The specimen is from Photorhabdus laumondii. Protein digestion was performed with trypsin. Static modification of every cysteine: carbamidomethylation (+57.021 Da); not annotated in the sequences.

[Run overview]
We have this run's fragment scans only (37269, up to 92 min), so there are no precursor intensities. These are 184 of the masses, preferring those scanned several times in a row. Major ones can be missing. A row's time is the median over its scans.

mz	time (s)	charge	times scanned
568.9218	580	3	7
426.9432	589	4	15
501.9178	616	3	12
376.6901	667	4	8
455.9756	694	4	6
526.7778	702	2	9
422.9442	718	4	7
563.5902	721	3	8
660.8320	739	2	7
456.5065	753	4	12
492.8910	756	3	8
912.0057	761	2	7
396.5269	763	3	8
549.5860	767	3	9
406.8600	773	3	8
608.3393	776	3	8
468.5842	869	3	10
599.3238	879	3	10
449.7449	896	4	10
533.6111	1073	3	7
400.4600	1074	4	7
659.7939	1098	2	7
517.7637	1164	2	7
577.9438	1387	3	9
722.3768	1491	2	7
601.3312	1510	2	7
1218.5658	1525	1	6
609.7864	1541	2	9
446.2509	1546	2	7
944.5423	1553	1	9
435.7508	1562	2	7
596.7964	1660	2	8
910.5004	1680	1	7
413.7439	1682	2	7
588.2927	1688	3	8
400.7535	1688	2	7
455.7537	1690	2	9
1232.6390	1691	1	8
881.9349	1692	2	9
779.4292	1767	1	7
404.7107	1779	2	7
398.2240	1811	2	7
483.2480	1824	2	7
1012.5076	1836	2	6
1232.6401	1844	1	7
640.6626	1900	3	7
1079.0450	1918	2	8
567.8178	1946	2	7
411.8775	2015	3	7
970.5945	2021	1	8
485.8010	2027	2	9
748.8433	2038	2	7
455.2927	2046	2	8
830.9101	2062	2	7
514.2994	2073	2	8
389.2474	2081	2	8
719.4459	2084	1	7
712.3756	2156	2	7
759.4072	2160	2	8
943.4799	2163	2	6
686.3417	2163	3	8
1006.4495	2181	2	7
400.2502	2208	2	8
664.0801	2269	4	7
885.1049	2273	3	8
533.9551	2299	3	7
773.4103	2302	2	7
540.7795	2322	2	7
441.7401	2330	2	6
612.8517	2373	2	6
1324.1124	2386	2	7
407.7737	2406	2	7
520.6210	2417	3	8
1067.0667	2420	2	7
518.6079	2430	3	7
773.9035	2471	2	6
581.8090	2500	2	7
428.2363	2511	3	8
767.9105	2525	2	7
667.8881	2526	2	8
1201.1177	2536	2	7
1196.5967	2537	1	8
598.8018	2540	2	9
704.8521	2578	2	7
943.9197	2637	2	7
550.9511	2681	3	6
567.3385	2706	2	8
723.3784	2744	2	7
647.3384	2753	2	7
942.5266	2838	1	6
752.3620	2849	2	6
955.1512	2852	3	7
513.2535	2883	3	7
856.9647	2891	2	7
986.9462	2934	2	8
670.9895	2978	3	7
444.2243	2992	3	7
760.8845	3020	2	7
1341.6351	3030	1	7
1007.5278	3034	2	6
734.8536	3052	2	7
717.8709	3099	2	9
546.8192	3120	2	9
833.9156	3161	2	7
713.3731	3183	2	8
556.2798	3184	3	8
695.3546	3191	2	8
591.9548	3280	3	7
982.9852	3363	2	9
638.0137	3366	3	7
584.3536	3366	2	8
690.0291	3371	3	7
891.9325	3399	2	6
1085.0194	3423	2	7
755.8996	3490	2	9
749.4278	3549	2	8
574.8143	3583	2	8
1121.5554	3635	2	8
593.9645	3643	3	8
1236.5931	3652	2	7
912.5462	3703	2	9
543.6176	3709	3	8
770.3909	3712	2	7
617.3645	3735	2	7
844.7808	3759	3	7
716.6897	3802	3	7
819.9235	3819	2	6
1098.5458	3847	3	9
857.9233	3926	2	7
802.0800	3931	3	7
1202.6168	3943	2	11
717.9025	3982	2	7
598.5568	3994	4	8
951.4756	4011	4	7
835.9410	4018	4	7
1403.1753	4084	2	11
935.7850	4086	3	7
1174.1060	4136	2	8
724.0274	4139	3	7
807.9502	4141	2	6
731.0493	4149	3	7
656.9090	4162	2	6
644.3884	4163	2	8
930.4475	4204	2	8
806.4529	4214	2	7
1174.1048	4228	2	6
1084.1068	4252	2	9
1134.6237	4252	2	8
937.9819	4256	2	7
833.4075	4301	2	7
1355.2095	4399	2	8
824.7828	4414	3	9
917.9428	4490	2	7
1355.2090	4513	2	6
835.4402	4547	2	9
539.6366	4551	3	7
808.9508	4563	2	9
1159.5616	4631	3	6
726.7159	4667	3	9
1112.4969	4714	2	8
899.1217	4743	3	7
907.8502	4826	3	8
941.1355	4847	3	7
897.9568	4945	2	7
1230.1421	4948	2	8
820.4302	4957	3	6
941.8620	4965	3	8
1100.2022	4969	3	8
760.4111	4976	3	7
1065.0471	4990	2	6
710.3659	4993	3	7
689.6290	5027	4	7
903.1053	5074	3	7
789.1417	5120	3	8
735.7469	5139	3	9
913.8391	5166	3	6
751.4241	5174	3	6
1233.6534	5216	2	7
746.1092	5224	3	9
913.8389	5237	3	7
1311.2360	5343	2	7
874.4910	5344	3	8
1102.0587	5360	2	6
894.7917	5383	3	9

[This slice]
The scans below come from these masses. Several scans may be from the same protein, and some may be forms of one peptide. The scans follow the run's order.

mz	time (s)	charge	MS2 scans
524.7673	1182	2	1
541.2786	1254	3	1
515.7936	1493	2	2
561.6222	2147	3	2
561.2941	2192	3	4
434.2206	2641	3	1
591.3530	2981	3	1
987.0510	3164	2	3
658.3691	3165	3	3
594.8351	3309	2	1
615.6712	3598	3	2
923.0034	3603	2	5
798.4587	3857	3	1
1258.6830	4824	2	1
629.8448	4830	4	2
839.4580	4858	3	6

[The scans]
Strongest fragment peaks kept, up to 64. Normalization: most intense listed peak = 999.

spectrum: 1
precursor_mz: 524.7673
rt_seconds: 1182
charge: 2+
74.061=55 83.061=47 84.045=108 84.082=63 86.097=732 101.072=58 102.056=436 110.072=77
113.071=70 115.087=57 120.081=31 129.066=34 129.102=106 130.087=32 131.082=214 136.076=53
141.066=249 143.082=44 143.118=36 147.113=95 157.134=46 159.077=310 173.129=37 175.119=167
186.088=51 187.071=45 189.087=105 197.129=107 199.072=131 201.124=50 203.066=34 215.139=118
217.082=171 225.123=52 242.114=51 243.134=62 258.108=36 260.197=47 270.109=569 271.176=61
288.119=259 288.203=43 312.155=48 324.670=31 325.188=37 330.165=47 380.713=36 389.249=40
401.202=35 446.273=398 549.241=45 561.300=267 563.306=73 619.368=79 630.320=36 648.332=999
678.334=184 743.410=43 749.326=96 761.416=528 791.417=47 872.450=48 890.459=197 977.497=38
Identified fragments:
y1 +R: 175.119
y2 +L: 288.203
y3 +T: 389.249
y4 +G: 446.273
y5 +D: 561.300
y6 +S: 648.332
y6++: 324.670
y7 +L: 761.416
y8 +E: 890.459
y9 +S: 977.497
b2 +AS: 159.077
b3 +E: 288.119
b4 +L: 401.202
y2-NH3: 271.176
y6-H2O: 630.320
y7-H2O: 743.410
y8-H2O: 872.450
b2-H2O: 141.066
b3-H2O: 270.109
a2: 131.082
internal LS-CO: 173.129
internal SE-CO: 189.087
internal TL-H2O: 197.129
internal SE-H2O: 199.072
internal LS: 201.124
internal SD: 203.066
internal TL: 215.139
internal SE: 217.082
internal EL-H2O: 225.123
internal EL: 243.134
internal SEL-H2O: 312.155
internal SEL: 330.165
imm. T: 74.061
imm. E-H2O: 84.045
imm. L/I: 86.097
imm. E: 102.056
Candidate peptides:
  ASELSDGTLR, near certain, 99%
From: AAA family ATPase (GPY51_21110, A0A6L9JQZ5)

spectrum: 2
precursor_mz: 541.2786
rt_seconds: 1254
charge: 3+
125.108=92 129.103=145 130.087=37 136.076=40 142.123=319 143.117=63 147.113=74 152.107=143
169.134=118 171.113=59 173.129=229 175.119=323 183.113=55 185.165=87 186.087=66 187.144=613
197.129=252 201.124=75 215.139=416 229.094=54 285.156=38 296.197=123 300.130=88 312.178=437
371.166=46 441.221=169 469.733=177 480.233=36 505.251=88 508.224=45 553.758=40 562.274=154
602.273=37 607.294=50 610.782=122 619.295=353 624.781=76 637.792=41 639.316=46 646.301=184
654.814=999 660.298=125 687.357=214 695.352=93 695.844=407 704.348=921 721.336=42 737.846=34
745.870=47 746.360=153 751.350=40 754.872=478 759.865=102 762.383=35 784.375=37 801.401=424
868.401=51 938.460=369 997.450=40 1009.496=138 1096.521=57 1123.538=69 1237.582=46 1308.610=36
Identified fragments:
y1 +R: 175.119
y2 +H: 312.178
y3 +E: 441.221
y5 +FV: 687.357
y6 +N: 801.401
y7 +H: 938.460
y7++: 469.733
y8 +A: 1009.496
y8++: 505.251
y9 +N: 1123.538
y9++: 562.274
y10 +N: 1237.582
y10++: 619.295
y11 +A: 1308.610
y11++: 654.814
y12++ +V: 704.348
y13++ +T: 754.872
b2 +LT: 215.139
y6-NH3: 784.375
y9-NH3++: 553.758
y10-NH3++: 610.782
y11-NH3++: 646.301
y13-H2O++: 745.870
y13-NH3++: 746.360
b2-H2O: 197.129
b3-H2O: 296.197
a2: 187.144
internal VA-CO: 143.117
internal VA: 171.113
internal TV-CO: 173.129
internal TV-H2O: 183.113
internal AN: 186.087
internal TV: 201.124
internal NN: 229.094
internal VAN: 285.156
internal ANN: 300.130
internal ANNA: 371.166
Candidate peptides:
  LTVANNAHNFVEHR, near certain, 99%
From: Lipoprotein NlpI (nlpI, A0A6L9JLW9)

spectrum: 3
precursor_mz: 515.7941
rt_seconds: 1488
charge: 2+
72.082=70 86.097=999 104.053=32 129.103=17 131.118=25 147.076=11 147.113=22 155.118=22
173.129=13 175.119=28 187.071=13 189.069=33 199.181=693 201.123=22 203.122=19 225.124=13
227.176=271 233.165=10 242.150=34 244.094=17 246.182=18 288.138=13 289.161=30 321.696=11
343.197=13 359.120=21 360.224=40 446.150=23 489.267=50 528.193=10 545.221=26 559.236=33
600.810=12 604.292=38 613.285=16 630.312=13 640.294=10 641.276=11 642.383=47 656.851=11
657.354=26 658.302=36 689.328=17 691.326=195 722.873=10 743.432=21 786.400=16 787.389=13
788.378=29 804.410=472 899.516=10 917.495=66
Identified fragments:
y1 +K: 147.113
y2 +V: 246.182
y3 +N: 360.224
y4 +E: 489.267
y5 +D: 604.292
y6 +S: 691.326
y7 +L: 804.410
y8 +I: 917.495
b2 +II: 227.176
y1-H2O: 129.103
y3-NH3: 343.197
y7-H2O: 786.400
y7-NH3: 787.389
a2: 199.181
internal LS-CO: 173.129
internal LS: 201.123
internal EN: 244.094
internal DEN: 359.120
internal SDEN: 446.150
imm. V: 72.082
imm. L/I: 86.097
Candidate peptides:
  IILSDENVK, near certain, 99%
From: Succinate--CoA ligase [ADP-forming] subunit beta (sucC, Q7N6V5)

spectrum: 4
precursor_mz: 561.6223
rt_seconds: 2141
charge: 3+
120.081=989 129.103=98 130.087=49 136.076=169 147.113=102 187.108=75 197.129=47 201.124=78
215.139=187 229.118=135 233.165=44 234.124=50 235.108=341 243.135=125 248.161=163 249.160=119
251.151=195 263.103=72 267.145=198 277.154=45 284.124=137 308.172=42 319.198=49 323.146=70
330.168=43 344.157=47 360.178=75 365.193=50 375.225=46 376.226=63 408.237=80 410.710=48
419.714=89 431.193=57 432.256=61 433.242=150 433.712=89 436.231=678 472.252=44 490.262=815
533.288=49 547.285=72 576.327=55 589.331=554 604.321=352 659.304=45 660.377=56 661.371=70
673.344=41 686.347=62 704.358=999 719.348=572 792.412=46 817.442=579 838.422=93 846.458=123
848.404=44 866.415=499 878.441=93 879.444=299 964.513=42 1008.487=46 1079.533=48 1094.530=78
Identified fragments:
y1 +K: 147.113
y2 +T: 248.161
y3 +A: 319.198
y5 +GG: 433.242
y6 +G: 490.262
y7 +V: 589.331
y8 +D: 704.358
y9 +L: 817.442
y10 +F: 964.513
y11 +N(+0.98): 1079.533
b2 +LH: 251.151
b3 +G: 308.172
b4 +G: 365.193
b5 +A: 436.231
b6 +P: 533.288
b6++: 267.145
b7 +A: 604.321
b8 +N(+0.98): 719.348
b8++: 360.178
b9 +F: 866.415
b9++: 433.712
b11 +LD: 1094.530
y1-H2O: 129.103
y1-NH3: 130.087
y6-H2O: 472.252
y8-H2O: 686.347
b9-H2O: 848.404
a5: 408.237
a7: 576.327
a9: 838.422
internal LD-CO: 201.124
internal LD: 229.118
internal N(+0.98)F-CO: 235.108
internal N(+0.98)F: 263.103
internal PAN(+0.98): 284.124
internal HGGA: 323.146
internal PAN(+0.98)F: 431.193
internal PAN(+0.98)FLD: 659.304
imm. F: 120.081
Candidate peptides:
  LHGGAPAN(+0.98)FLDVGGGATK, near certain, 99%
From: Succinate--CoA ligase [ADP-forming] subunit beta (sucC, Q7N6V5)

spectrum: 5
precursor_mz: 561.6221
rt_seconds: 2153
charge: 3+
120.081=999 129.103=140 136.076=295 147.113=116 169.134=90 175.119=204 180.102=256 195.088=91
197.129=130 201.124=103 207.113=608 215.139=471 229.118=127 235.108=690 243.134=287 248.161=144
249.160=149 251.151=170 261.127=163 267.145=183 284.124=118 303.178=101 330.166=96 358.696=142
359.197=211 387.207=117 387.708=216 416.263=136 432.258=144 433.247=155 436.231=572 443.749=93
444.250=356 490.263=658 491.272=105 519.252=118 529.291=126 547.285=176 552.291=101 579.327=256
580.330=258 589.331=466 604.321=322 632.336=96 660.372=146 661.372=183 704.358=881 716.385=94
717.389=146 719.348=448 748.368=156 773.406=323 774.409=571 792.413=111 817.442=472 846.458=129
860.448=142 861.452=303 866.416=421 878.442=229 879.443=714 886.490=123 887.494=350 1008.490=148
Same precursor as scan 4 and at about the same time. Shared peaks include that scan's b8, b9, y1, y2, y6, y7, y8 and y9.
Identified fragments:
y1 +K: 147.113
y2 +T: 248.161
y6: 490.263
y7 +V: 589.331
y8 +D: 704.358
y9 +L: 817.442
b2 +LH: 251.151
b5 +GGA: 436.231
b6++ +P: 267.145
b7 +A: 604.321
b8 +N(+0.98): 719.348
b9 +F: 866.416
y1-H2O: 129.103
y4-NH3++: 180.102
internal PAN(+0.98): 284.124
imm. F: 120.081
y6 M+1: 491.272
Candidate peptides:
  LHGGAPAN(+0.98)FLDVGGGATK, near certain, 98%
From: Succinate--CoA ligase [ADP-forming] subunit beta (sucC, Q7N6V5)

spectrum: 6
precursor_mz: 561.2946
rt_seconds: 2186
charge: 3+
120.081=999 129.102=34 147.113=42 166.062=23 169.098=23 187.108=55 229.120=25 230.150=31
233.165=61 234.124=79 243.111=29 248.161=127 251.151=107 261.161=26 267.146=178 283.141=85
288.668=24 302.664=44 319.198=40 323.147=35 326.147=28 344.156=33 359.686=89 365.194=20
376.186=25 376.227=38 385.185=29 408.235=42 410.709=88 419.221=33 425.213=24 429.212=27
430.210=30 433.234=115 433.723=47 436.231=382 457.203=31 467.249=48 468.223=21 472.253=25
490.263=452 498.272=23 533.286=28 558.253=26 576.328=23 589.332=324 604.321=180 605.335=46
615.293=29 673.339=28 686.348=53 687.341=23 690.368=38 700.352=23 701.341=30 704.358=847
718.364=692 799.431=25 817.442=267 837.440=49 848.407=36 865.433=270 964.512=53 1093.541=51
Against scan 5, the neutral mass is about 0.98 Da lighter. The peaks in common include that scan's b6++, b7, y1, y2, y6, y7, y8 and y9. Shifted by that mass: scan 5's b8 to 718.364, b9 to 865.433.
Identified fragments:
y1 +K: 147.113
y2 +T: 248.161
y3 +A: 319.198
y6 +GGG: 490.263
y7 +V: 589.332
y8 +D: 704.358
y9 +L: 817.442
y10 +F: 964.512
b2 +LH: 251.151
b4 +GG: 365.194
b5 +A: 436.231
b6 +P: 533.286
b6++: 267.146
b7 +A: 604.321
b7++: 302.664
b8 +N: 718.364
b8++: 359.686
b9 +F: 865.433
b11 +LD: 1093.541
y1-H2O: 129.102
y2-H2O: 230.150
y6-H2O: 472.253
y8-H2O: 686.348
y9-H2O: 799.431
b8-H2O: 700.352
b8-NH3: 701.341
b9-NH3: 848.407
b15-H2O++: 673.339
a5: 408.235
a7: 576.328
a8: 690.368
a9: 837.440
internal AP: 169.098
internal LD: 229.120
internal FL-CO: 233.165
internal GGGA: 243.111
internal FL: 261.161
internal PAN: 283.141
internal HGGA: 323.147
internal FLD: 376.186
internal PANF: 430.210
imm. F: 120.081
b7 M+1: 605.335
y8-H2O M+1: 687.341
Candidate peptides:
  LHGGAPANFLDVGGGATK, near certain, 99%
From: Succinate--CoA ligase [ADP-forming] subunit beta (sucC, Q7N6V5)

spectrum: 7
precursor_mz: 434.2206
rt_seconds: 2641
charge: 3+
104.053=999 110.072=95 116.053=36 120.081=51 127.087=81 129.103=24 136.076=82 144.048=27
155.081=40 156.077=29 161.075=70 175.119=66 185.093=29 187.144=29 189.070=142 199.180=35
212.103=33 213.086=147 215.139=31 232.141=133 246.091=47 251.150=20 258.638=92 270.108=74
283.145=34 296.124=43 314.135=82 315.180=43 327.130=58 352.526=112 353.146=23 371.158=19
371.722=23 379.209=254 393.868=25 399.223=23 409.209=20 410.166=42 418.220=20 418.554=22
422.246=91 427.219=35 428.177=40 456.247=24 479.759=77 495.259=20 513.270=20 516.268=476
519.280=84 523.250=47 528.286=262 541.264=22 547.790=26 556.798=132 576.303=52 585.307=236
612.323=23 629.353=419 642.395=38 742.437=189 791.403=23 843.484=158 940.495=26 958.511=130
Identified fragments:
y1 +R: 175.119
y2 +G: 232.141
y3 +F: 379.209
y4 +H: 516.268
y4++: 258.638
y5 +L: 629.353
y5++: 315.180
y6 +L: 742.437
y6++: 371.722
y7 +T: 843.484
y7++: 422.246
y8 +D: 958.511
y8++: 479.759
y9++ +P: 528.286
y9+++: 352.526
y10++ +G: 556.798
y11++ +G: 585.307
b2 +MG: 189.070
b3 +G: 246.091
y5-NH3: 612.323
y8-H2O: 940.495
y9-H2O++: 519.280
y10-H2O++: 547.790
y11-H2O++: 576.303
a2: 161.075
internal GP-CO: 127.087
internal GP: 155.081
internal PD-CO: 185.093
internal TL-CO: 187.144
internal GGP: 212.103
internal PD: 213.086
internal TL: 215.139
internal LH: 251.150
internal GPD: 270.108
internal PDT-H2O: 296.124
internal PDT: 314.135
internal GGPD: 327.130
internal GPDT: 371.158
internal PDTL: 427.219
imm. M: 104.053
imm. H: 110.072
imm. F: 120.081
Candidate peptides:
  MGGPDTLLHFGR, near certain, 99%
From: AAA family ATPase (GPY51_21110, A0A6L9JQZ5)

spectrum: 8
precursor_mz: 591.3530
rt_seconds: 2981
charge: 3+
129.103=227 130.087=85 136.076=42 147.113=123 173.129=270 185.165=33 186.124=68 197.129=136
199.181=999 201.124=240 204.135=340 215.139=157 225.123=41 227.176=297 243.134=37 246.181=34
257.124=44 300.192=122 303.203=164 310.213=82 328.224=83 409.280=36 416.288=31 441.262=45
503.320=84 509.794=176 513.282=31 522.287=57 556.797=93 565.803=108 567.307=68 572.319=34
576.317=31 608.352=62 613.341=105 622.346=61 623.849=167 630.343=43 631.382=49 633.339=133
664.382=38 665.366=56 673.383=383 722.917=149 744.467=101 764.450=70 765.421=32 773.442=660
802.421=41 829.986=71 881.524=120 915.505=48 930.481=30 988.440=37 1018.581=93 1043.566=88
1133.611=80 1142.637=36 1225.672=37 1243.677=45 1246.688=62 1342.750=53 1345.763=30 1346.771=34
Identified fragments:
y1 +K: 147.113
y2 +G: 204.135
y3 +V: 303.203
y4 +L: 416.288
y5 +S: 503.320
y6 +Q: 631.382
y7 +L: 744.467
y8 +H: 881.524
y8++: 441.262
y9 +H: 1018.581
y9++: 509.794
y10 +D: 1133.611
y10++: 567.307
y11 +L: 1246.688
y11++: 623.849
y12 +V: 1345.763
y12++: 673.383
y13++ +V: 722.917
y14++ +T: 773.442
y15++ +I: 829.986
b2 +LI: 227.176
b3 +T: 328.224
y1-H2O: 129.103
y1-NH3: 130.087
y2-H2O: 186.124
y12-H2O++: 664.382
b3-H2O: 310.213
b4-H2O: 409.280
a2: 199.181
internal TV-CO: 173.129
internal IT-H2O: 197.129
internal TV: 201.124
internal IT: 215.139
internal TVV: 300.192
y12 M+1: 1346.771
Candidate peptides:
  LITVVLDHHLQSLVGK, near certain, 99%
From: AAA family ATPase (GPY51_21110, A0A6L9JQZ5)

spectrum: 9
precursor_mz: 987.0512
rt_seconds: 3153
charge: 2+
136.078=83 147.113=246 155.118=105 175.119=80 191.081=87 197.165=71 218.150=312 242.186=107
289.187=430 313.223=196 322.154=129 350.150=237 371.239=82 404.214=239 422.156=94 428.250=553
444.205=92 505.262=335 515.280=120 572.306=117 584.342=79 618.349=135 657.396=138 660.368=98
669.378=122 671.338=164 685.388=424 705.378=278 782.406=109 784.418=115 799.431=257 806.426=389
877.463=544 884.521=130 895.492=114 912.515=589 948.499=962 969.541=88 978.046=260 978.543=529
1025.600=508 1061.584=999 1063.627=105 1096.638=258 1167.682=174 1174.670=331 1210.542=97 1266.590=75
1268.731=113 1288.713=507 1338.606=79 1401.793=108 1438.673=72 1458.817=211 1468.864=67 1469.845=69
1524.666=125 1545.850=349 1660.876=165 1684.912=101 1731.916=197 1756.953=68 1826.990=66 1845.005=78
Identified fragments:
y1 +K: 147.113
y2 +A: 218.150
y3 +A: 289.187
y4 +D: 404.214
y5 +T: 505.262
y6 +L: 618.349
y7 +S: 705.378
y8 +T: 806.426
y9 +A: 877.463
y10 +A: 948.499
y11 +I: 1061.584
y12 +I: 1174.670
y13 +N: 1288.713
y14 +L: 1401.793
y15 +G: 1458.817
y16 +S: 1545.850
y17 +D: 1660.876
y18 +A: 1731.916
y19 +L: 1845.005
b2 +KL: 242.186
b3 +A: 313.223
b4 +D: 428.250
b5 +S: 515.280
b6 +G: 572.306
b7 +L: 685.388
b8 +N: 799.431
b9 +I: 912.515
b10 +I: 1025.600
b11 +A: 1096.638
b12 +A: 1167.682
b12++: 584.342
b13 +T: 1268.731
b17: 1684.912
b19 +AA: 1826.990
b8-NH3: 782.406
b9-NH3: 895.492
b14-H2O++: 669.378
a7: 657.396
a9: 884.521
p-H2O++: 978.046
p-NH3++: 978.543
Candidate peptides:
  KLADSGLNIIAATSLTDAAK, near certain, 99%
From: Succinate--CoA ligase [ADP-forming] subunit beta (sucC, Q7N6V5)

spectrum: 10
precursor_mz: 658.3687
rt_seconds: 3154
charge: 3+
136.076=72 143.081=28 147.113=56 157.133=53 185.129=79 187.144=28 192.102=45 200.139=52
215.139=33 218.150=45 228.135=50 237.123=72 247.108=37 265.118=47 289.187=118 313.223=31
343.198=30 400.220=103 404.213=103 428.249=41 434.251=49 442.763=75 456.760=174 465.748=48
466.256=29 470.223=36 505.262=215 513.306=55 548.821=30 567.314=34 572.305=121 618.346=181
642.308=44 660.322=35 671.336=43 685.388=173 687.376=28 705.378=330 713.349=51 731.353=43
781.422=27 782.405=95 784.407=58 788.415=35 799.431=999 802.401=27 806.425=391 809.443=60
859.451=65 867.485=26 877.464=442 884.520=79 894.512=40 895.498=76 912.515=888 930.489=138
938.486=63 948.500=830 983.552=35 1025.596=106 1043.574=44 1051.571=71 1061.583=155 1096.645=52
Same neutral mass as scan 9, at another charge and at about the same time. Shared peaks include that scan's y4, y5, y6, y7, y8, y9, y10 and y11.
Identified fragments:
y1 +K: 147.113
y2 +A: 218.150
y3 +A: 289.187
y4 +D: 404.213
y5 +T: 505.262
y6 +L: 618.346
y7 +S: 705.378
y8 +T: 806.425
y9 +A: 877.464
y10 +A: 948.500
y11 +I: 1061.583
b3 +KLA: 313.223
b4 +D: 428.249
b6 +SG: 572.305
b7 +L: 685.388
b7++: 343.198
b8 +N: 799.431
b8++: 400.220
b9 +I: 912.515
b9++: 456.760
b10 +I: 1025.596
b10++: 513.306
b11 +A: 1096.645
b11++: 548.821
y2-H2O: 200.139
y8-H2O: 788.415
y9-H2O: 859.451
y10-H2O: 930.489
y10-H2O++: 465.748
y11-H2O: 1043.574
b8-H2O: 781.422
b8-NH3: 782.405
b9-H2O: 894.512
a9: 884.520
internal AA: 143.081
internal LA-CO: 157.133
internal LA: 185.129
internal LT-CO: 187.144
internal LT: 215.139
internal LN: 228.135
y10-H2O++ M+1: 466.256
Candidate peptides:
  KLADSGLNIIAATSLTDAAK, near certain, 99%
From: Succinate--CoA ligase [ADP-forming] subunit beta (sucC, Q7N6V5)

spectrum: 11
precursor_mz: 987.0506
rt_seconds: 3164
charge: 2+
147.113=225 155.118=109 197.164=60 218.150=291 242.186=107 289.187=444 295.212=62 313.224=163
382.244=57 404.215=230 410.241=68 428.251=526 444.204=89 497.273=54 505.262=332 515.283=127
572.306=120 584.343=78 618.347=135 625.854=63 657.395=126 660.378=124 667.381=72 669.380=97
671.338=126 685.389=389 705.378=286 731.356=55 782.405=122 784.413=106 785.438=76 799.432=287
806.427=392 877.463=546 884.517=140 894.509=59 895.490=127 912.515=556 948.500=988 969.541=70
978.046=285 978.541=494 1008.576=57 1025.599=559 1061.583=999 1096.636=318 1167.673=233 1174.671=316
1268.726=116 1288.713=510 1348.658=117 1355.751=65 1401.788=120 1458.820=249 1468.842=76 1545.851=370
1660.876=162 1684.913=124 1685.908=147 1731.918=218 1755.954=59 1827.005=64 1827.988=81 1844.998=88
Same precursor as scan 9 and at about the same time. The peaks in common include that scan's y12, y13, y14, y15, y16, y17, y18 and y19.
Identified fragments:
y1 +K: 147.113
y2 +A: 218.150
y3 +A: 289.187
y4 +D: 404.215
y5 +T: 505.262
y6 +L: 618.347
y7 +S: 705.378
y8 +T: 806.427
y9 +A: 877.463
y10 +A: 948.500
y11 +I: 1061.583
y12 +I: 1174.671
y13 +N: 1288.713
y14 +L: 1401.788
y15 +G: 1458.820
y16 +S: 1545.851
y17 +D: 1660.876
y18 +A: 1731.918
y19 +L: 1844.998
b2 +KL: 242.186
b3 +A: 313.224
b4 +D: 428.251
b5 +S: 515.283
b6 +G: 572.306
b7 +L: 685.389
b8 +N: 799.432
b9 +I: 912.515
b10 +I: 1025.599
b11 +A: 1096.636
b12 +A: 1167.673
b12++: 584.343
b13 +T: 1268.726
b14 +S: 1355.751
b15 +L: 1468.842
b17 +TD: 1684.913
b18 +A: 1755.954
b3-H2O: 295.212
b4-H2O: 410.241
b5-H2O: 497.273
b7-H2O: 667.381
b8-NH3: 782.405
b9-H2O: 894.509
b9-NH3: 895.490
b10-NH3: 1008.576
b13-H2O++: 625.854
b14-H2O++: 669.380
a7: 657.395
a9: 884.517
p-H2O++: 978.046
p-NH3++: 978.541
b17 M+1: 1685.908
Candidate peptides:
  KLADSGLNIIAATSLTDAAK, near certain, 99%
From: Succinate--CoA ligase [ADP-forming] subunit beta (sucC, Q7N6V5)

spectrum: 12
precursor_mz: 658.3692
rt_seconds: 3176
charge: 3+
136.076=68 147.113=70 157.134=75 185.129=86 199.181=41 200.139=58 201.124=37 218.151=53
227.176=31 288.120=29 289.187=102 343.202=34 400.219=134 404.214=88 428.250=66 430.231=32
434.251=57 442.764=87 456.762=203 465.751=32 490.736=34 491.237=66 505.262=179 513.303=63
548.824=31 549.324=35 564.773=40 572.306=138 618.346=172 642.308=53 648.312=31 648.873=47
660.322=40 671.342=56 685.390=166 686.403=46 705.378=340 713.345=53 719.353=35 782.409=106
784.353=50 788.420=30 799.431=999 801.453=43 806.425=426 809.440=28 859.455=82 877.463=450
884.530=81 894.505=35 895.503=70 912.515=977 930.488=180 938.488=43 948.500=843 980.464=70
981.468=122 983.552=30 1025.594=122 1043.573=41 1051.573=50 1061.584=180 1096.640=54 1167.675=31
The same neutral mass as scan 11, in a different charge state and at about the same time. Shared peaks include scan 11's y4, y5, y6, y7, y8, y9, y10 and y11.
Identified fragments:
y1 +K: 147.113
y2 +A: 218.151
y3 +A: 289.187
y4 +D: 404.214
y5 +T: 505.262
y6 +L: 618.346
y7 +S: 705.378
y8 +T: 806.425
y9 +A: 877.463
y10 +A: 948.500
y11 +I: 1061.584
b4: 428.250
b6 +SG: 572.306
b7 +L: 685.390
b7++: 343.202
b8 +N: 799.431
b8++: 400.219
b9 +I: 912.515
b9++: 456.762
b10 +I: 1025.594
b10++: 513.303
b11 +A: 1096.640
b11++: 548.824
b12 +A: 1167.675
y2-H2O: 200.139
y2-NH3: 201.124
y8-H2O: 788.420
y9-H2O: 859.455
y9-H2O++: 430.231
y10-H2O: 930.488
y10-H2O++: 465.751
y11-H2O: 1043.573
b8-NH3: 782.409
b9-H2O: 894.505
a9: 884.530
internal LA-CO: 157.134
internal LA: 185.129
internal II-CO: 199.181
internal II: 227.176
internal TDA: 288.120
b11++ M+1: 549.324
b7 M+1: 686.403
Candidate peptides:
  KLADSGLNIIAATSLTDAAK, near certain, 99%
From: Succinate--CoA ligase [ADP-forming] subunit beta (sucC, Q7N6V5)

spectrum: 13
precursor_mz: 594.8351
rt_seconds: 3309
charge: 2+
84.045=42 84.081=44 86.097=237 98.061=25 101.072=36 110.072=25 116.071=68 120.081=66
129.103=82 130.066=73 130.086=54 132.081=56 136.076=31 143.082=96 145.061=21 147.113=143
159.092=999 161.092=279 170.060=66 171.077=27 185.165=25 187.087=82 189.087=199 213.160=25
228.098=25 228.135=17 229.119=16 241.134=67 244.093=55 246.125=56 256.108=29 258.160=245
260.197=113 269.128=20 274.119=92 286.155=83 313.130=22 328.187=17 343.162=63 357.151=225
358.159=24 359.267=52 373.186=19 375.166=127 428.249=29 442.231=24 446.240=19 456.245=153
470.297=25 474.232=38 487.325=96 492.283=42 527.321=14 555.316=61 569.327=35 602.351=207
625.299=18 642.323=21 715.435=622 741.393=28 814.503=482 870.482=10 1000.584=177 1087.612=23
Identified fragments:
y1 +K: 147.113
y2 +L: 260.197
y3 +V: 359.267
y4 +Q: 487.325
y5 +D: 602.351
y6 +I: 715.435
y7 +V: 814.503
y8 +W: 1000.584
y9 +S: 1087.612
b2 +TS: 189.087
b3 +W: 375.166
b4 +V: 474.232
y1-H2O: 129.103
y1-NH3: 130.086
y4-NH3: 470.297
y8-NH3++: 492.283
b2-H2O: 171.077
a2: 161.092
a4: 446.240
internal VI-CO: 185.165
internal VI: 213.160
internal QV: 228.135
internal ID: 229.119
internal DQ: 244.093
internal SW-CO: 246.125
internal SW-H2O: 256.108
internal WV-CO: 258.160
internal SW: 274.119
internal WV: 286.155
internal VID: 328.187
internal DQV: 343.162
internal SWV: 373.186
internal VIDQ: 456.245
imm. Q-NH3: 84.045
imm. K-NH3: 84.081
imm. L/I: 86.097
imm. Q: 101.072
imm. W: 159.092
Candidate peptides:
  TSWVIDQVLK, near certain, 99%
From: Gfo/Idh/MocA family oxidoreductase (GPY51_13800, A0A6L9JQ96)

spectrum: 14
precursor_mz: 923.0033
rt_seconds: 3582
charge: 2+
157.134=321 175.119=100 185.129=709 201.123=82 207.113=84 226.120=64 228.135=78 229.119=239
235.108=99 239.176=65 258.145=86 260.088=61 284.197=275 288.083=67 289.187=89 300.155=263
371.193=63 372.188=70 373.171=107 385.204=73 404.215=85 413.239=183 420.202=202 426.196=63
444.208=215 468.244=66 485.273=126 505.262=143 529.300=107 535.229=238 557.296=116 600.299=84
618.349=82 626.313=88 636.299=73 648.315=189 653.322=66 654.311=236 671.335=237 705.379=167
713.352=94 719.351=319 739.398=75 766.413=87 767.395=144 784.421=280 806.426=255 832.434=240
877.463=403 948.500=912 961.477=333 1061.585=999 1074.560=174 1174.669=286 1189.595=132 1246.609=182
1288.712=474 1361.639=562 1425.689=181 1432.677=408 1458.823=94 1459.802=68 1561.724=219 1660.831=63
Against scan 10, the neutral mass is about 128.09 Da lighter. Shared peaks include that scan's y4, y5, y6, y7, y8, y9, y10 and y11. Shifted by that mass: that scan's b3 to 185.129 (b2 here), b4 to 300.155 (b3 here), b6 to 444.208 (b5 here), b7 to 557.296 (b6 here), b8 to 671.335 (b7 here).
Identified fragments:
y3 +AAK: 289.187
y4 +D: 404.215
y5 +T: 505.262
y6 +L: 618.349
y7 +S: 705.379
y8 +T: 806.426
y9 +A: 877.463
y10 +A: 948.500
y11 +I: 1061.585
y12 +I: 1174.669
y13 +N: 1288.712
y15 +GL: 1458.823
b2 +LA: 185.129
b3 +D: 300.155
b5 +SG: 444.208
b6 +L: 557.296
b7 +N: 671.335
b8 +I: 784.421
y2-NH3: 201.123
b5-H2O: 426.196
b7-H2O: 653.322
b7-NH3: 654.311
b8-H2O: 766.413
b8-NH3: 767.395
a2: 157.134
a6: 529.300
internal LN: 228.135
internal SGL: 258.145
internal DSG: 260.088
internal SGLN: 372.188
internal DSGL: 373.171
Candidate peptides:
  LADSGLNIIAATSLTDAAK, near certain, 99%
From: Succinate--CoA ligase [ADP-forming] subunit beta (sucC, Q7N6V5)

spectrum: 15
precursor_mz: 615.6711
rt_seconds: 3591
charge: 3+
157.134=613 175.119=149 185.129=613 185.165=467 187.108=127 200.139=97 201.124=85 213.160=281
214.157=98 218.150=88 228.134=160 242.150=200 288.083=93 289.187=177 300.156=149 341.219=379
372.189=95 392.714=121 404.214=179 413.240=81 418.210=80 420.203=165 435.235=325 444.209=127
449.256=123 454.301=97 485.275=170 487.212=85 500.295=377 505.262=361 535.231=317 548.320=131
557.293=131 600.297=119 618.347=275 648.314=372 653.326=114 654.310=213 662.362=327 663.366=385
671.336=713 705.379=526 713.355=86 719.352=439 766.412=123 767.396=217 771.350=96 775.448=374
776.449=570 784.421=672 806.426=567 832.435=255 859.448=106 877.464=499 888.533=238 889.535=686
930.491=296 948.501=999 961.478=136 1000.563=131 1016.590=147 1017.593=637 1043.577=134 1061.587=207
The same neutral mass as scan 14, at another charge and at about the same time. Recurring here: scan 14's y4, y5, y6, y7, y8, y9, y10 and y11.
Identified fragments:
y2 +AK: 218.150
y3 +A: 289.187
y4 +D: 404.214
y5 +T: 505.262
y6 +L: 618.347
y7 +S: 705.379
y8 +T: 806.426
y9 +A: 877.464
y10 +A: 948.501
y11 +I: 1061.587
b2 +LA: 185.129
b3 +D: 300.156
b5 +SG: 444.209
b6 +L: 557.293
b7 +N: 671.336
b8 +I: 784.421
y2-H2O: 200.139
y2-NH3: 201.124
y9-H2O: 859.448
y10-H2O: 930.491
y11-H2O: 1043.577
b7-H2O: 653.326
b7-NH3: 654.310
b8-H2O: 766.412
b8-NH3: 767.396
a2: 157.134
internal LN: 228.134
internal SGLN: 372.189
Candidate peptides:
  LADSGLNIIAATSLTDAAK, near certain, 99%
From: Succinate--CoA ligase [ADP-forming] subunit beta (sucC, Q7N6V5)
Probable co-eluting peptide: VLQLLNLPYR (2+, m/z 614.87): y1 175.119, b2 213.160, b3 341.219, y3 435.235, b4 454.301, y4 548.320, y5 662.362, y6 775.448, y7 888.533, y8 1016.590

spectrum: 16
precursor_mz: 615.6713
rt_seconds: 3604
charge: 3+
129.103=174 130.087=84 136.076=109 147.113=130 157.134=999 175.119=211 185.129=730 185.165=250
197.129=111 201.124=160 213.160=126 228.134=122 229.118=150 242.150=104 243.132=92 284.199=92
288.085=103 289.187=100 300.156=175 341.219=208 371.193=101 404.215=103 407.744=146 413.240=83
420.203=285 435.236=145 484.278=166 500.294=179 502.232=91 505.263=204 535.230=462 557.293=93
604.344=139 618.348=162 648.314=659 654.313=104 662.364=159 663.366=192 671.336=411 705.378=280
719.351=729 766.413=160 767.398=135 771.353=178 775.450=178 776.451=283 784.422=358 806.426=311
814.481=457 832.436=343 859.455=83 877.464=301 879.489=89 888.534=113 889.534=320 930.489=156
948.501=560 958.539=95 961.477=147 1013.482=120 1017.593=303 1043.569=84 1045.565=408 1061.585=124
Same neutral mass as scan 14, in a different charge state and at about the same time. Recurring here: scan 14's y4, y5, y6, y7, y8, y9, y10 and y11.
Identified fragments:
y1 +K: 147.113
y3 +AA: 289.187
y4 +D: 404.215
y5 +T: 505.263
y6 +L: 618.348
y7 +S: 705.378
y8 +T: 806.426
y9 +A: 877.464
y10 +A: 948.501
y11 +I: 1061.585
b2 +LA: 185.129
b3 +D: 300.156
b6 +SGL: 557.293
b7 +N: 671.336
b8 +I: 784.422
y1-H2O: 129.103
y1-NH3: 130.087
y2-NH3: 201.124
y9-H2O: 859.455
y10-H2O: 930.489
y11-H2O: 1043.569
b7-NH3: 654.313
b8-H2O: 766.413
b8-NH3: 767.398
b9-H2O: 879.489
a2: 157.134
internal LN: 228.134
Candidate peptides:
  LADSGLNIIAATSLTDAAK, near certain, 99%
From: Succinate--CoA ligase [ADP-forming] subunit beta (sucC, Q7N6V5)
Probable co-eluting peptide: VLQLLNLPYR (2+, m/z 614.87): y1 175.119, b2 213.160, b3 341.219, y3 435.236, y5 662.364, y6 775.450, y7 888.534

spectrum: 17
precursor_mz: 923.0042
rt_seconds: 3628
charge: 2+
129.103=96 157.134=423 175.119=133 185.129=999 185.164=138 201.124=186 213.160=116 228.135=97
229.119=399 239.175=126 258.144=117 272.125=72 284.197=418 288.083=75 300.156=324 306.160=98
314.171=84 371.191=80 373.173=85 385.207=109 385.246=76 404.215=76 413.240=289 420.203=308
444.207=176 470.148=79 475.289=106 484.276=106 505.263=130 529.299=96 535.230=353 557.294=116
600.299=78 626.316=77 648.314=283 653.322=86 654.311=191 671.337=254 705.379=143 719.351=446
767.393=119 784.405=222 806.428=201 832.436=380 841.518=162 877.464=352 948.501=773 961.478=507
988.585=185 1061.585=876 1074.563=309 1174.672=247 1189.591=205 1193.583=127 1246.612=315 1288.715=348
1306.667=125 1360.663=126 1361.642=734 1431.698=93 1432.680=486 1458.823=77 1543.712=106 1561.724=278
The same neutral mass as scan 16, in a different charge state and at about the same time. The peaks in common include scan 16's b7, y4, y5, y7, y8, y9, y10 and y11.
Identified fragments:
y4: 404.215
y5 +T: 505.263
y7 +SL: 705.379
y8 +T: 806.428
y9 +A: 877.464
y10 +A: 948.501
y11 +I: 1061.585
y12 +I: 1174.672
y13 +N: 1288.715
y15 +GL: 1458.823
b2 +LA: 185.129
b3 +D: 300.156
b5 +SG: 444.207
b6 +L: 557.294
b7 +N: 671.337
y1-H2O: 129.103
y2-NH3: 201.124
b7-H2O: 653.322
b7-NH3: 654.311
b8-NH3: 767.393
a2: 157.134
a6: 529.299
internal LN: 228.135
internal SGL: 258.144
internal DSGL: 373.173
Candidate peptides:
  LADSGLNIIAATSLTDAAK, near certain, 99%
From: Succinate--CoA ligase [ADP-forming] subunit beta (sucC, Q7N6V5)

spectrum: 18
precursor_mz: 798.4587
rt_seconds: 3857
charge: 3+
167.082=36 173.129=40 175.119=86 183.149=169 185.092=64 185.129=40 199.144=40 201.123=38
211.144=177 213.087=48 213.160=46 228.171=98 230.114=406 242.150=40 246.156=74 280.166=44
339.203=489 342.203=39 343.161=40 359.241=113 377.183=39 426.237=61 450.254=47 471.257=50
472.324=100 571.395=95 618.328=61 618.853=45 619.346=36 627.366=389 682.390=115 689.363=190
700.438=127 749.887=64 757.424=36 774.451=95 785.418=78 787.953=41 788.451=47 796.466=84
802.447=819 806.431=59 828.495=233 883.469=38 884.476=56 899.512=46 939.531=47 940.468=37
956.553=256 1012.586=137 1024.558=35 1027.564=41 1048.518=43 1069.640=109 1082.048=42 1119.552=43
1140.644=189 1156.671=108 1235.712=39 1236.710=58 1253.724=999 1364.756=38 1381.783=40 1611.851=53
Identified fragments:
y1 +R: 175.119
y2 +A: 246.156
y3 +L: 359.241
y4 +I: 472.324
y5 +V: 571.395
y6 +E: 700.438
y7 +Q: 828.495
y8 +Q: 956.553
y9 +L: 1069.640
y10 +S: 1156.671
y11 +P: 1253.724
y11++: 627.366
y12 +Q: 1381.783
y14++ +PL: 796.466
b4: 471.257
b5 +F: 618.328
b6 +A: 689.363
b7 +I: 802.447
b8++ +P: 450.254
b9 +L: 1012.586
b10 +Q: 1140.644
y8-NH3: 939.531
y11-H2O: 1235.712
y11-NH3++: 618.853
y12-NH3: 1364.756
y12-H2O++: 682.390
y14-NH3++: 787.953
b7-NH3: 785.418
a7: 774.451
internal PS-H2O: 167.082
internal SL-CO: 173.129
internal IP-CO: 183.149
internal PS: 185.092
internal AI: 185.129
internal SL: 201.123
internal IP: 211.144
internal VI: 213.160
internal LQ: 242.150
internal PLQ: 339.203
internal EVI: 342.203
internal NEV: 343.161
internal LQPS: 426.237
y11-NH3++ M+1: 619.346
y14-NH3++ M+1: 788.451
y11-H2O M+1: 1236.710
Candidate peptides:
  KNEVFAIPLQPSLQQEVILAR, near certain, 99%
From: Lipoprotein NlpI (nlpI, A0A6L9JLW9)

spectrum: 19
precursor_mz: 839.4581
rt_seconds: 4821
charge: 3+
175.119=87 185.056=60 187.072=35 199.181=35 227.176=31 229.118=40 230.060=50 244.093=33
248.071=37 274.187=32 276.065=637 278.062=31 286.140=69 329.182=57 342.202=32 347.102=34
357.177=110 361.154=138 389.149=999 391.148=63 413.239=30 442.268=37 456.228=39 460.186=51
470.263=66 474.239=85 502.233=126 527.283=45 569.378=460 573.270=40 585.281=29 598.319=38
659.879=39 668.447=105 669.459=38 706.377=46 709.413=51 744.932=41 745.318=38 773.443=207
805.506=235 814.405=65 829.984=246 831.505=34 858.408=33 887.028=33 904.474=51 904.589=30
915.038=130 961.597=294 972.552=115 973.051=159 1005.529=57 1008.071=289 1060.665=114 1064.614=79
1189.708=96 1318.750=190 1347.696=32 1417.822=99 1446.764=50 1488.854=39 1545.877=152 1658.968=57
Identified fragments:
y1 +R: 175.119
y2 +V: 274.187
y5 +PVV: 569.378
y6 +V: 668.447
y7 +H: 805.506
y9 +GV: 961.597
y10 +V: 1060.665
y11 +E: 1189.708
y12 +E: 1318.750
y12++: 659.879
y13 +V: 1417.822
y13++: 709.413
y14 +A: 1488.854
y14++: 744.932
y15 +G: 1545.877
y15++: 773.443
y16 +I: 1658.968
y16++: 829.984
y18++ +GI: 915.038
y19++ +D: 972.552
y20++ +A: 1008.071
y21++ +I: 1064.614
b2 +CD: 276.065
b3 +L: 389.149
b4 +I: 502.233
b5 +A: 573.270
b7 +DG: 745.318
b8 +I: 858.408
a2: 248.071
a3: 361.154
a4: 474.239
internal AD: 187.072
internal LI-CO: 199.181
internal LI: 227.176
internal DL: 229.118
internal ADG: 244.093
internal DGI: 286.140
internal DLI: 342.202
internal IADG: 357.177
internal DLIA: 413.239
y6 M+1: 669.459
y19++ M+1: 973.051
Candidate peptides:
  CDLIADGIIGAVEEVGVHVPVVVR, near certain, 99%
From: Succinate--CoA ligase [ADP-forming] subunit beta (sucC, Q7N6V5)

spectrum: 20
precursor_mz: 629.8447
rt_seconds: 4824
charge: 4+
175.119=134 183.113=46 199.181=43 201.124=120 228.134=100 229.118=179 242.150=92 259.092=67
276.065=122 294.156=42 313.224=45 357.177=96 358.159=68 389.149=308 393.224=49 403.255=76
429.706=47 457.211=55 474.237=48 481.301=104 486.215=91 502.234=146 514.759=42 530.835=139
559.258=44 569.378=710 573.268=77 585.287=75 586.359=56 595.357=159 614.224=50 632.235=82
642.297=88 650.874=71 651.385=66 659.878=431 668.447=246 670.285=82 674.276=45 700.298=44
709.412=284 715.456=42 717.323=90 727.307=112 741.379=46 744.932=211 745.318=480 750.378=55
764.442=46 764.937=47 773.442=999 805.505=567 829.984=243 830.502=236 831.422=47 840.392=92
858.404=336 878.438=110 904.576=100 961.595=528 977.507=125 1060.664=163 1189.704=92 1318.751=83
Same neutral mass as scan 19, in a different charge state and at about the same time. Recurring here: scan 19's y10, y11, y12, y12++, y13++, y14++, y15++ and y16++.
Identified fragments:
y1 +R: 175.119
y5: 569.378
y6 +V: 668.447
y7 +H: 805.505
y7++: 403.255
y8 +V: 904.576
y9 +G: 961.595
y9++: 481.301
y10 +V: 1060.664
y10++: 530.835
y11 +E: 1189.704
y11++: 595.357
y12 +E: 1318.751
y12++: 659.878
y13++ +V: 709.412
y14++ +A: 744.932
y15++ +G: 773.442
y16++ +I: 829.984
b2 +CD: 276.065
b3 +L: 389.149
b4 +I: 502.234
b5 +A: 573.268
b7 +DG: 745.318
b8 +I: 858.404
y12-H2O++: 650.874
y15-H2O++: 764.442
b6-H2O: 670.285
b7-H2O: 727.307
b8-H2O: 840.392
a4: 474.237
a7: 717.323
internal DL-CO: 201.124
internal GAV: 228.134
internal DL: 229.118
internal IGA: 242.150
internal EE: 259.092
internal GVH: 294.156
internal IADG: 357.177
internal VEE: 358.159
internal VGVH: 393.224
y12-H2O++ M+1: 651.385
y15-H2O++ M+1: 764.937
Candidate peptides:
  CDLIADGIIGAVEEVGVHVPVVVR, near certain, 99%
From: Succinate--CoA ligase [ADP-forming] subunit beta (sucC, Q7N6V5)

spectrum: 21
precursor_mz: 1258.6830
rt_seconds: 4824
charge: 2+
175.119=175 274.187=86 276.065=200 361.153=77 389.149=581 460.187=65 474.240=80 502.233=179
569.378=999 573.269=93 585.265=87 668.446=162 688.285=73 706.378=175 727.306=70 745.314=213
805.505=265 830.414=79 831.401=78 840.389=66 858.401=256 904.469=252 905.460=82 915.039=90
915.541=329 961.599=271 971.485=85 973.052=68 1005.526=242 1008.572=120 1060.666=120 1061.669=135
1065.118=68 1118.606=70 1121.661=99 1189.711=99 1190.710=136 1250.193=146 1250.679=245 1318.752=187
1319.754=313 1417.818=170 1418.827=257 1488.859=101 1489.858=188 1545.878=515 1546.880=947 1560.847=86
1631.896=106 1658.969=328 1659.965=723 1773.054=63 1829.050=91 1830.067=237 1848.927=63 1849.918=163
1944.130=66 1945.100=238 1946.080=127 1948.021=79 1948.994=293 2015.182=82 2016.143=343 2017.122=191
Same neutral mass as scan 19, in a different charge state and at about the same time. Shared peaks include that scan's y10, y11, y12, y13, y14, y15, y16 and y18++.
Identified fragments:
y1 +R: 175.119
y2 +V: 274.187
y5 +PVV: 569.378
y6 +V: 668.446
y7 +H: 805.505
y9 +GV: 961.599
y10 +V: 1060.666
y11 +E: 1189.711
y12 +E: 1318.752
y13 +V: 1417.818
y14 +A: 1488.859
y15 +G: 1545.878
y16 +I: 1658.969
y18 +GI: 1829.050
y18++: 915.039
b2 +CD: 276.065
b3 +L: 389.149
b4 +I: 502.233
b5 +A: 573.269
b7 +DG: 745.314
b8 +I: 858.401
b9 +I: 971.485
b18: 1848.927
b7-H2O: 727.306
b8-H2O: 840.389
a3: 361.153
a4: 474.240
a8: 830.414
y10 M+1: 1061.669
y11 M+1: 1190.710
y13 M+1: 1418.827
y15 M+1: 1546.880
Candidate peptides:
  CDLIADGIIGAVEEVGVHVPVVVR, near certain, 99%
From: Succinate--CoA ligase [ADP-forming] subunit beta (sucC, Q7N6V5)

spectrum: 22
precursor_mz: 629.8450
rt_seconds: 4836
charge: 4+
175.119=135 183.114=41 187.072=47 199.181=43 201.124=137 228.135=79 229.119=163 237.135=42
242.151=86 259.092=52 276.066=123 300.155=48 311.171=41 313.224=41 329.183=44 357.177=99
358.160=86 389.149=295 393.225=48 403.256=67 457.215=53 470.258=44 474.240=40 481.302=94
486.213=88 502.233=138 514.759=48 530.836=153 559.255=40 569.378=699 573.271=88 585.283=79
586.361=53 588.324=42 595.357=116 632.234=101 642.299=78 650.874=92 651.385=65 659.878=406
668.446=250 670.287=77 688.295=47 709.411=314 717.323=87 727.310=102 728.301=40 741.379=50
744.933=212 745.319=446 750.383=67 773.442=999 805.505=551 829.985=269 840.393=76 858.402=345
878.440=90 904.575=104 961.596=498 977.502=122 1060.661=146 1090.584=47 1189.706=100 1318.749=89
Same neutral mass as scan 21, in a different charge state and at about the same time. The peaks in common include that scan's y1, y5, y6, y7, y9, y10, y11 and y12.
Identified fragments:
y1 +R: 175.119
y5: 569.378
y6 +V: 668.446
y7 +H: 805.505
y7++: 403.256
y8 +V: 904.575
y9 +G: 961.596
y9++: 481.302
y10 +V: 1060.661
y10++: 530.836
y11 +E: 1189.706
y11++: 595.357
y12 +E: 1318.749
y12++: 659.878
y13++ +V: 709.411
y14++ +A: 744.933
y15++ +G: 773.442
y16++ +I: 829.985
b2 +CD: 276.066
b3 +L: 389.149
b4 +I: 502.233
b5 +A: 573.271
b6 +D: 688.295
b7 +G: 745.319
b8 +I: 858.402
y12-H2O++: 650.874
b6-H2O: 670.287
b7-H2O: 727.310
b8-H2O: 840.393
a4: 474.240
a7: 717.323
internal AD: 187.072
internal DL-CO: 201.124
internal GAV: 228.135
internal DL: 229.119
internal VH: 237.135
internal IGA: 242.151
internal EE: 259.092
internal IAD: 300.155
internal IADG: 357.177
internal VEE: 358.160
internal VGVH: 393.225
y12-H2O++ M+1: 651.385
b7-H2O M+1: 728.301
Candidate peptides:
  CDLIADGIIGAVEEVGVHVPVVVR, near certain, 99%
From: Succinate--CoA ligase [ADP-forming] subunit beta (sucC, Q7N6V5)

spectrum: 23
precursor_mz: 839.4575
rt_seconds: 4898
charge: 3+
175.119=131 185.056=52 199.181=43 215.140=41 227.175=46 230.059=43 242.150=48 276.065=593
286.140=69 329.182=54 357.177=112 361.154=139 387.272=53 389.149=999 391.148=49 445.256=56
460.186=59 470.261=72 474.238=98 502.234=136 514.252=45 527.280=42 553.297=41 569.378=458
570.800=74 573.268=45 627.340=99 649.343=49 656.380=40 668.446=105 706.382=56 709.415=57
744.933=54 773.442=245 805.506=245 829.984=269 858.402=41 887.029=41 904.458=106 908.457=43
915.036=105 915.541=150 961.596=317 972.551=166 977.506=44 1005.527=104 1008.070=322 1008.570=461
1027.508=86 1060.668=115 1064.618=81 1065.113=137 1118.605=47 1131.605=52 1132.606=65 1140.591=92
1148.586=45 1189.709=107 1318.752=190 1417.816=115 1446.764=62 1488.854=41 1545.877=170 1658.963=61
Same neutral mass as scan 22, at another charge. Recurring here: that scan's y9, y10, y11, y12, y13++, y14++, y15++ and y16++.
Identified fragments:
y1 +R: 175.119
y5: 569.378
y6 +V: 668.446
y7 +H: 805.506
y9 +GV: 961.596
y10 +V: 1060.668
y11 +E: 1189.709
y12 +E: 1318.752
y13 +V: 1417.816
y13++: 709.415
y14 +A: 1488.854
y14++: 744.933
y15 +G: 1545.877
y15++: 773.442
y16 +I: 1658.963
y16++: 829.984
y18++ +GI: 915.036
y19++ +D: 972.551
y20++ +A: 1008.070
y21++ +I: 1064.618
b2 +CD: 276.065
b3 +L: 389.149
b4 +I: 502.234
b5 +A: 573.268
b8 +DGI: 858.402
a3: 361.154
a4: 474.238
internal LI-CO: 199.181
internal LI: 227.175
internal IGA: 242.150
internal DGI: 286.140
internal IADG: 357.177
y18++ M+1: 915.541
y20++ M+1: 1008.570
y21++ M+1: 1065.113
Candidate peptides:
  CDLIADGIIGAVEEVGVHVPVVVR, near certain, 99%
From: Succinate--CoA ligase [ADP-forming] subunit beta (sucC, Q7N6V5)

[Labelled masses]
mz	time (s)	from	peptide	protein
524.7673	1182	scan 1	ASELSDGTLR	AAA family ATPase (A0A6L9JQZ5)
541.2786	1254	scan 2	LTVANNAHNFVEHR	nlpI
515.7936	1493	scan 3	IILSDENVK	sucC
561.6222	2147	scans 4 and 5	LHGGAPAN(+0.98)FLDVGGGATK	sucC
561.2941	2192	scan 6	LHGGAPANFLDVGGGATK	sucC
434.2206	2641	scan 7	MGGPDTLLHFGR	AAA family ATPase (A0A6L9JQZ5)
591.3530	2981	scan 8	LITVVLDHHLQSLVGK	AAA family ATPase (A0A6L9JQZ5)
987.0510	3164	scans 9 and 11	KLADSGLNIIAATSLTDAAK	sucC
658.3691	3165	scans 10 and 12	KLADSGLNIIAATSLTDAAK	sucC
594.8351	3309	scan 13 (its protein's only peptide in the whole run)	TSWVIDQVLK	Gfo/Idh/MocA family oxidoreductase (A0A6L9JQ96) (rests on one peptide)
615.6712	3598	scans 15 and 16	LADSGLNIIAATSLTDAAK	sucC
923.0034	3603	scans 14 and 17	LADSGLNIIAATSLTDAAK	sucC
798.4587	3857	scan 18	KNEVFAIPLQPSLQQEVILAR	nlpI
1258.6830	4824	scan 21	CDLIADGIIGAVEEVGVHVPVVVR	sucC
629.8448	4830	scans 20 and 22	CDLIADGIIGAVEEVGVHVPVVVR	sucC
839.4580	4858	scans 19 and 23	CDLIADGIIGAVEEVGVHVPVVVR	sucC

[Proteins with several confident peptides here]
- Scans 1, 7 and 8: 3 peptides of AAA family ATPase (GPY51_21110, A0A6L9JQZ5). These scans cover residues 51-78 and 242-251 of its 362 residues.
- Scans 2 and 18: 2 peptides of Lipoprotein NlpI (nlpI, A0A6L9JLW9). These scans cover residues 26-46 and 259-272 of its 294 residues.
- Scans 3, 4, 5, 6, 9, 10, 11, 12, 14, 15, 16, 17, 19, 20, 21, 22 and 23: 5 peptides of Succinate--CoA ligase [ADP-forming] subunit beta (sucC, Q7N6V5). These scans cover residues 278-295, 304-312, 325-348 and 360-379 of its 388 residues.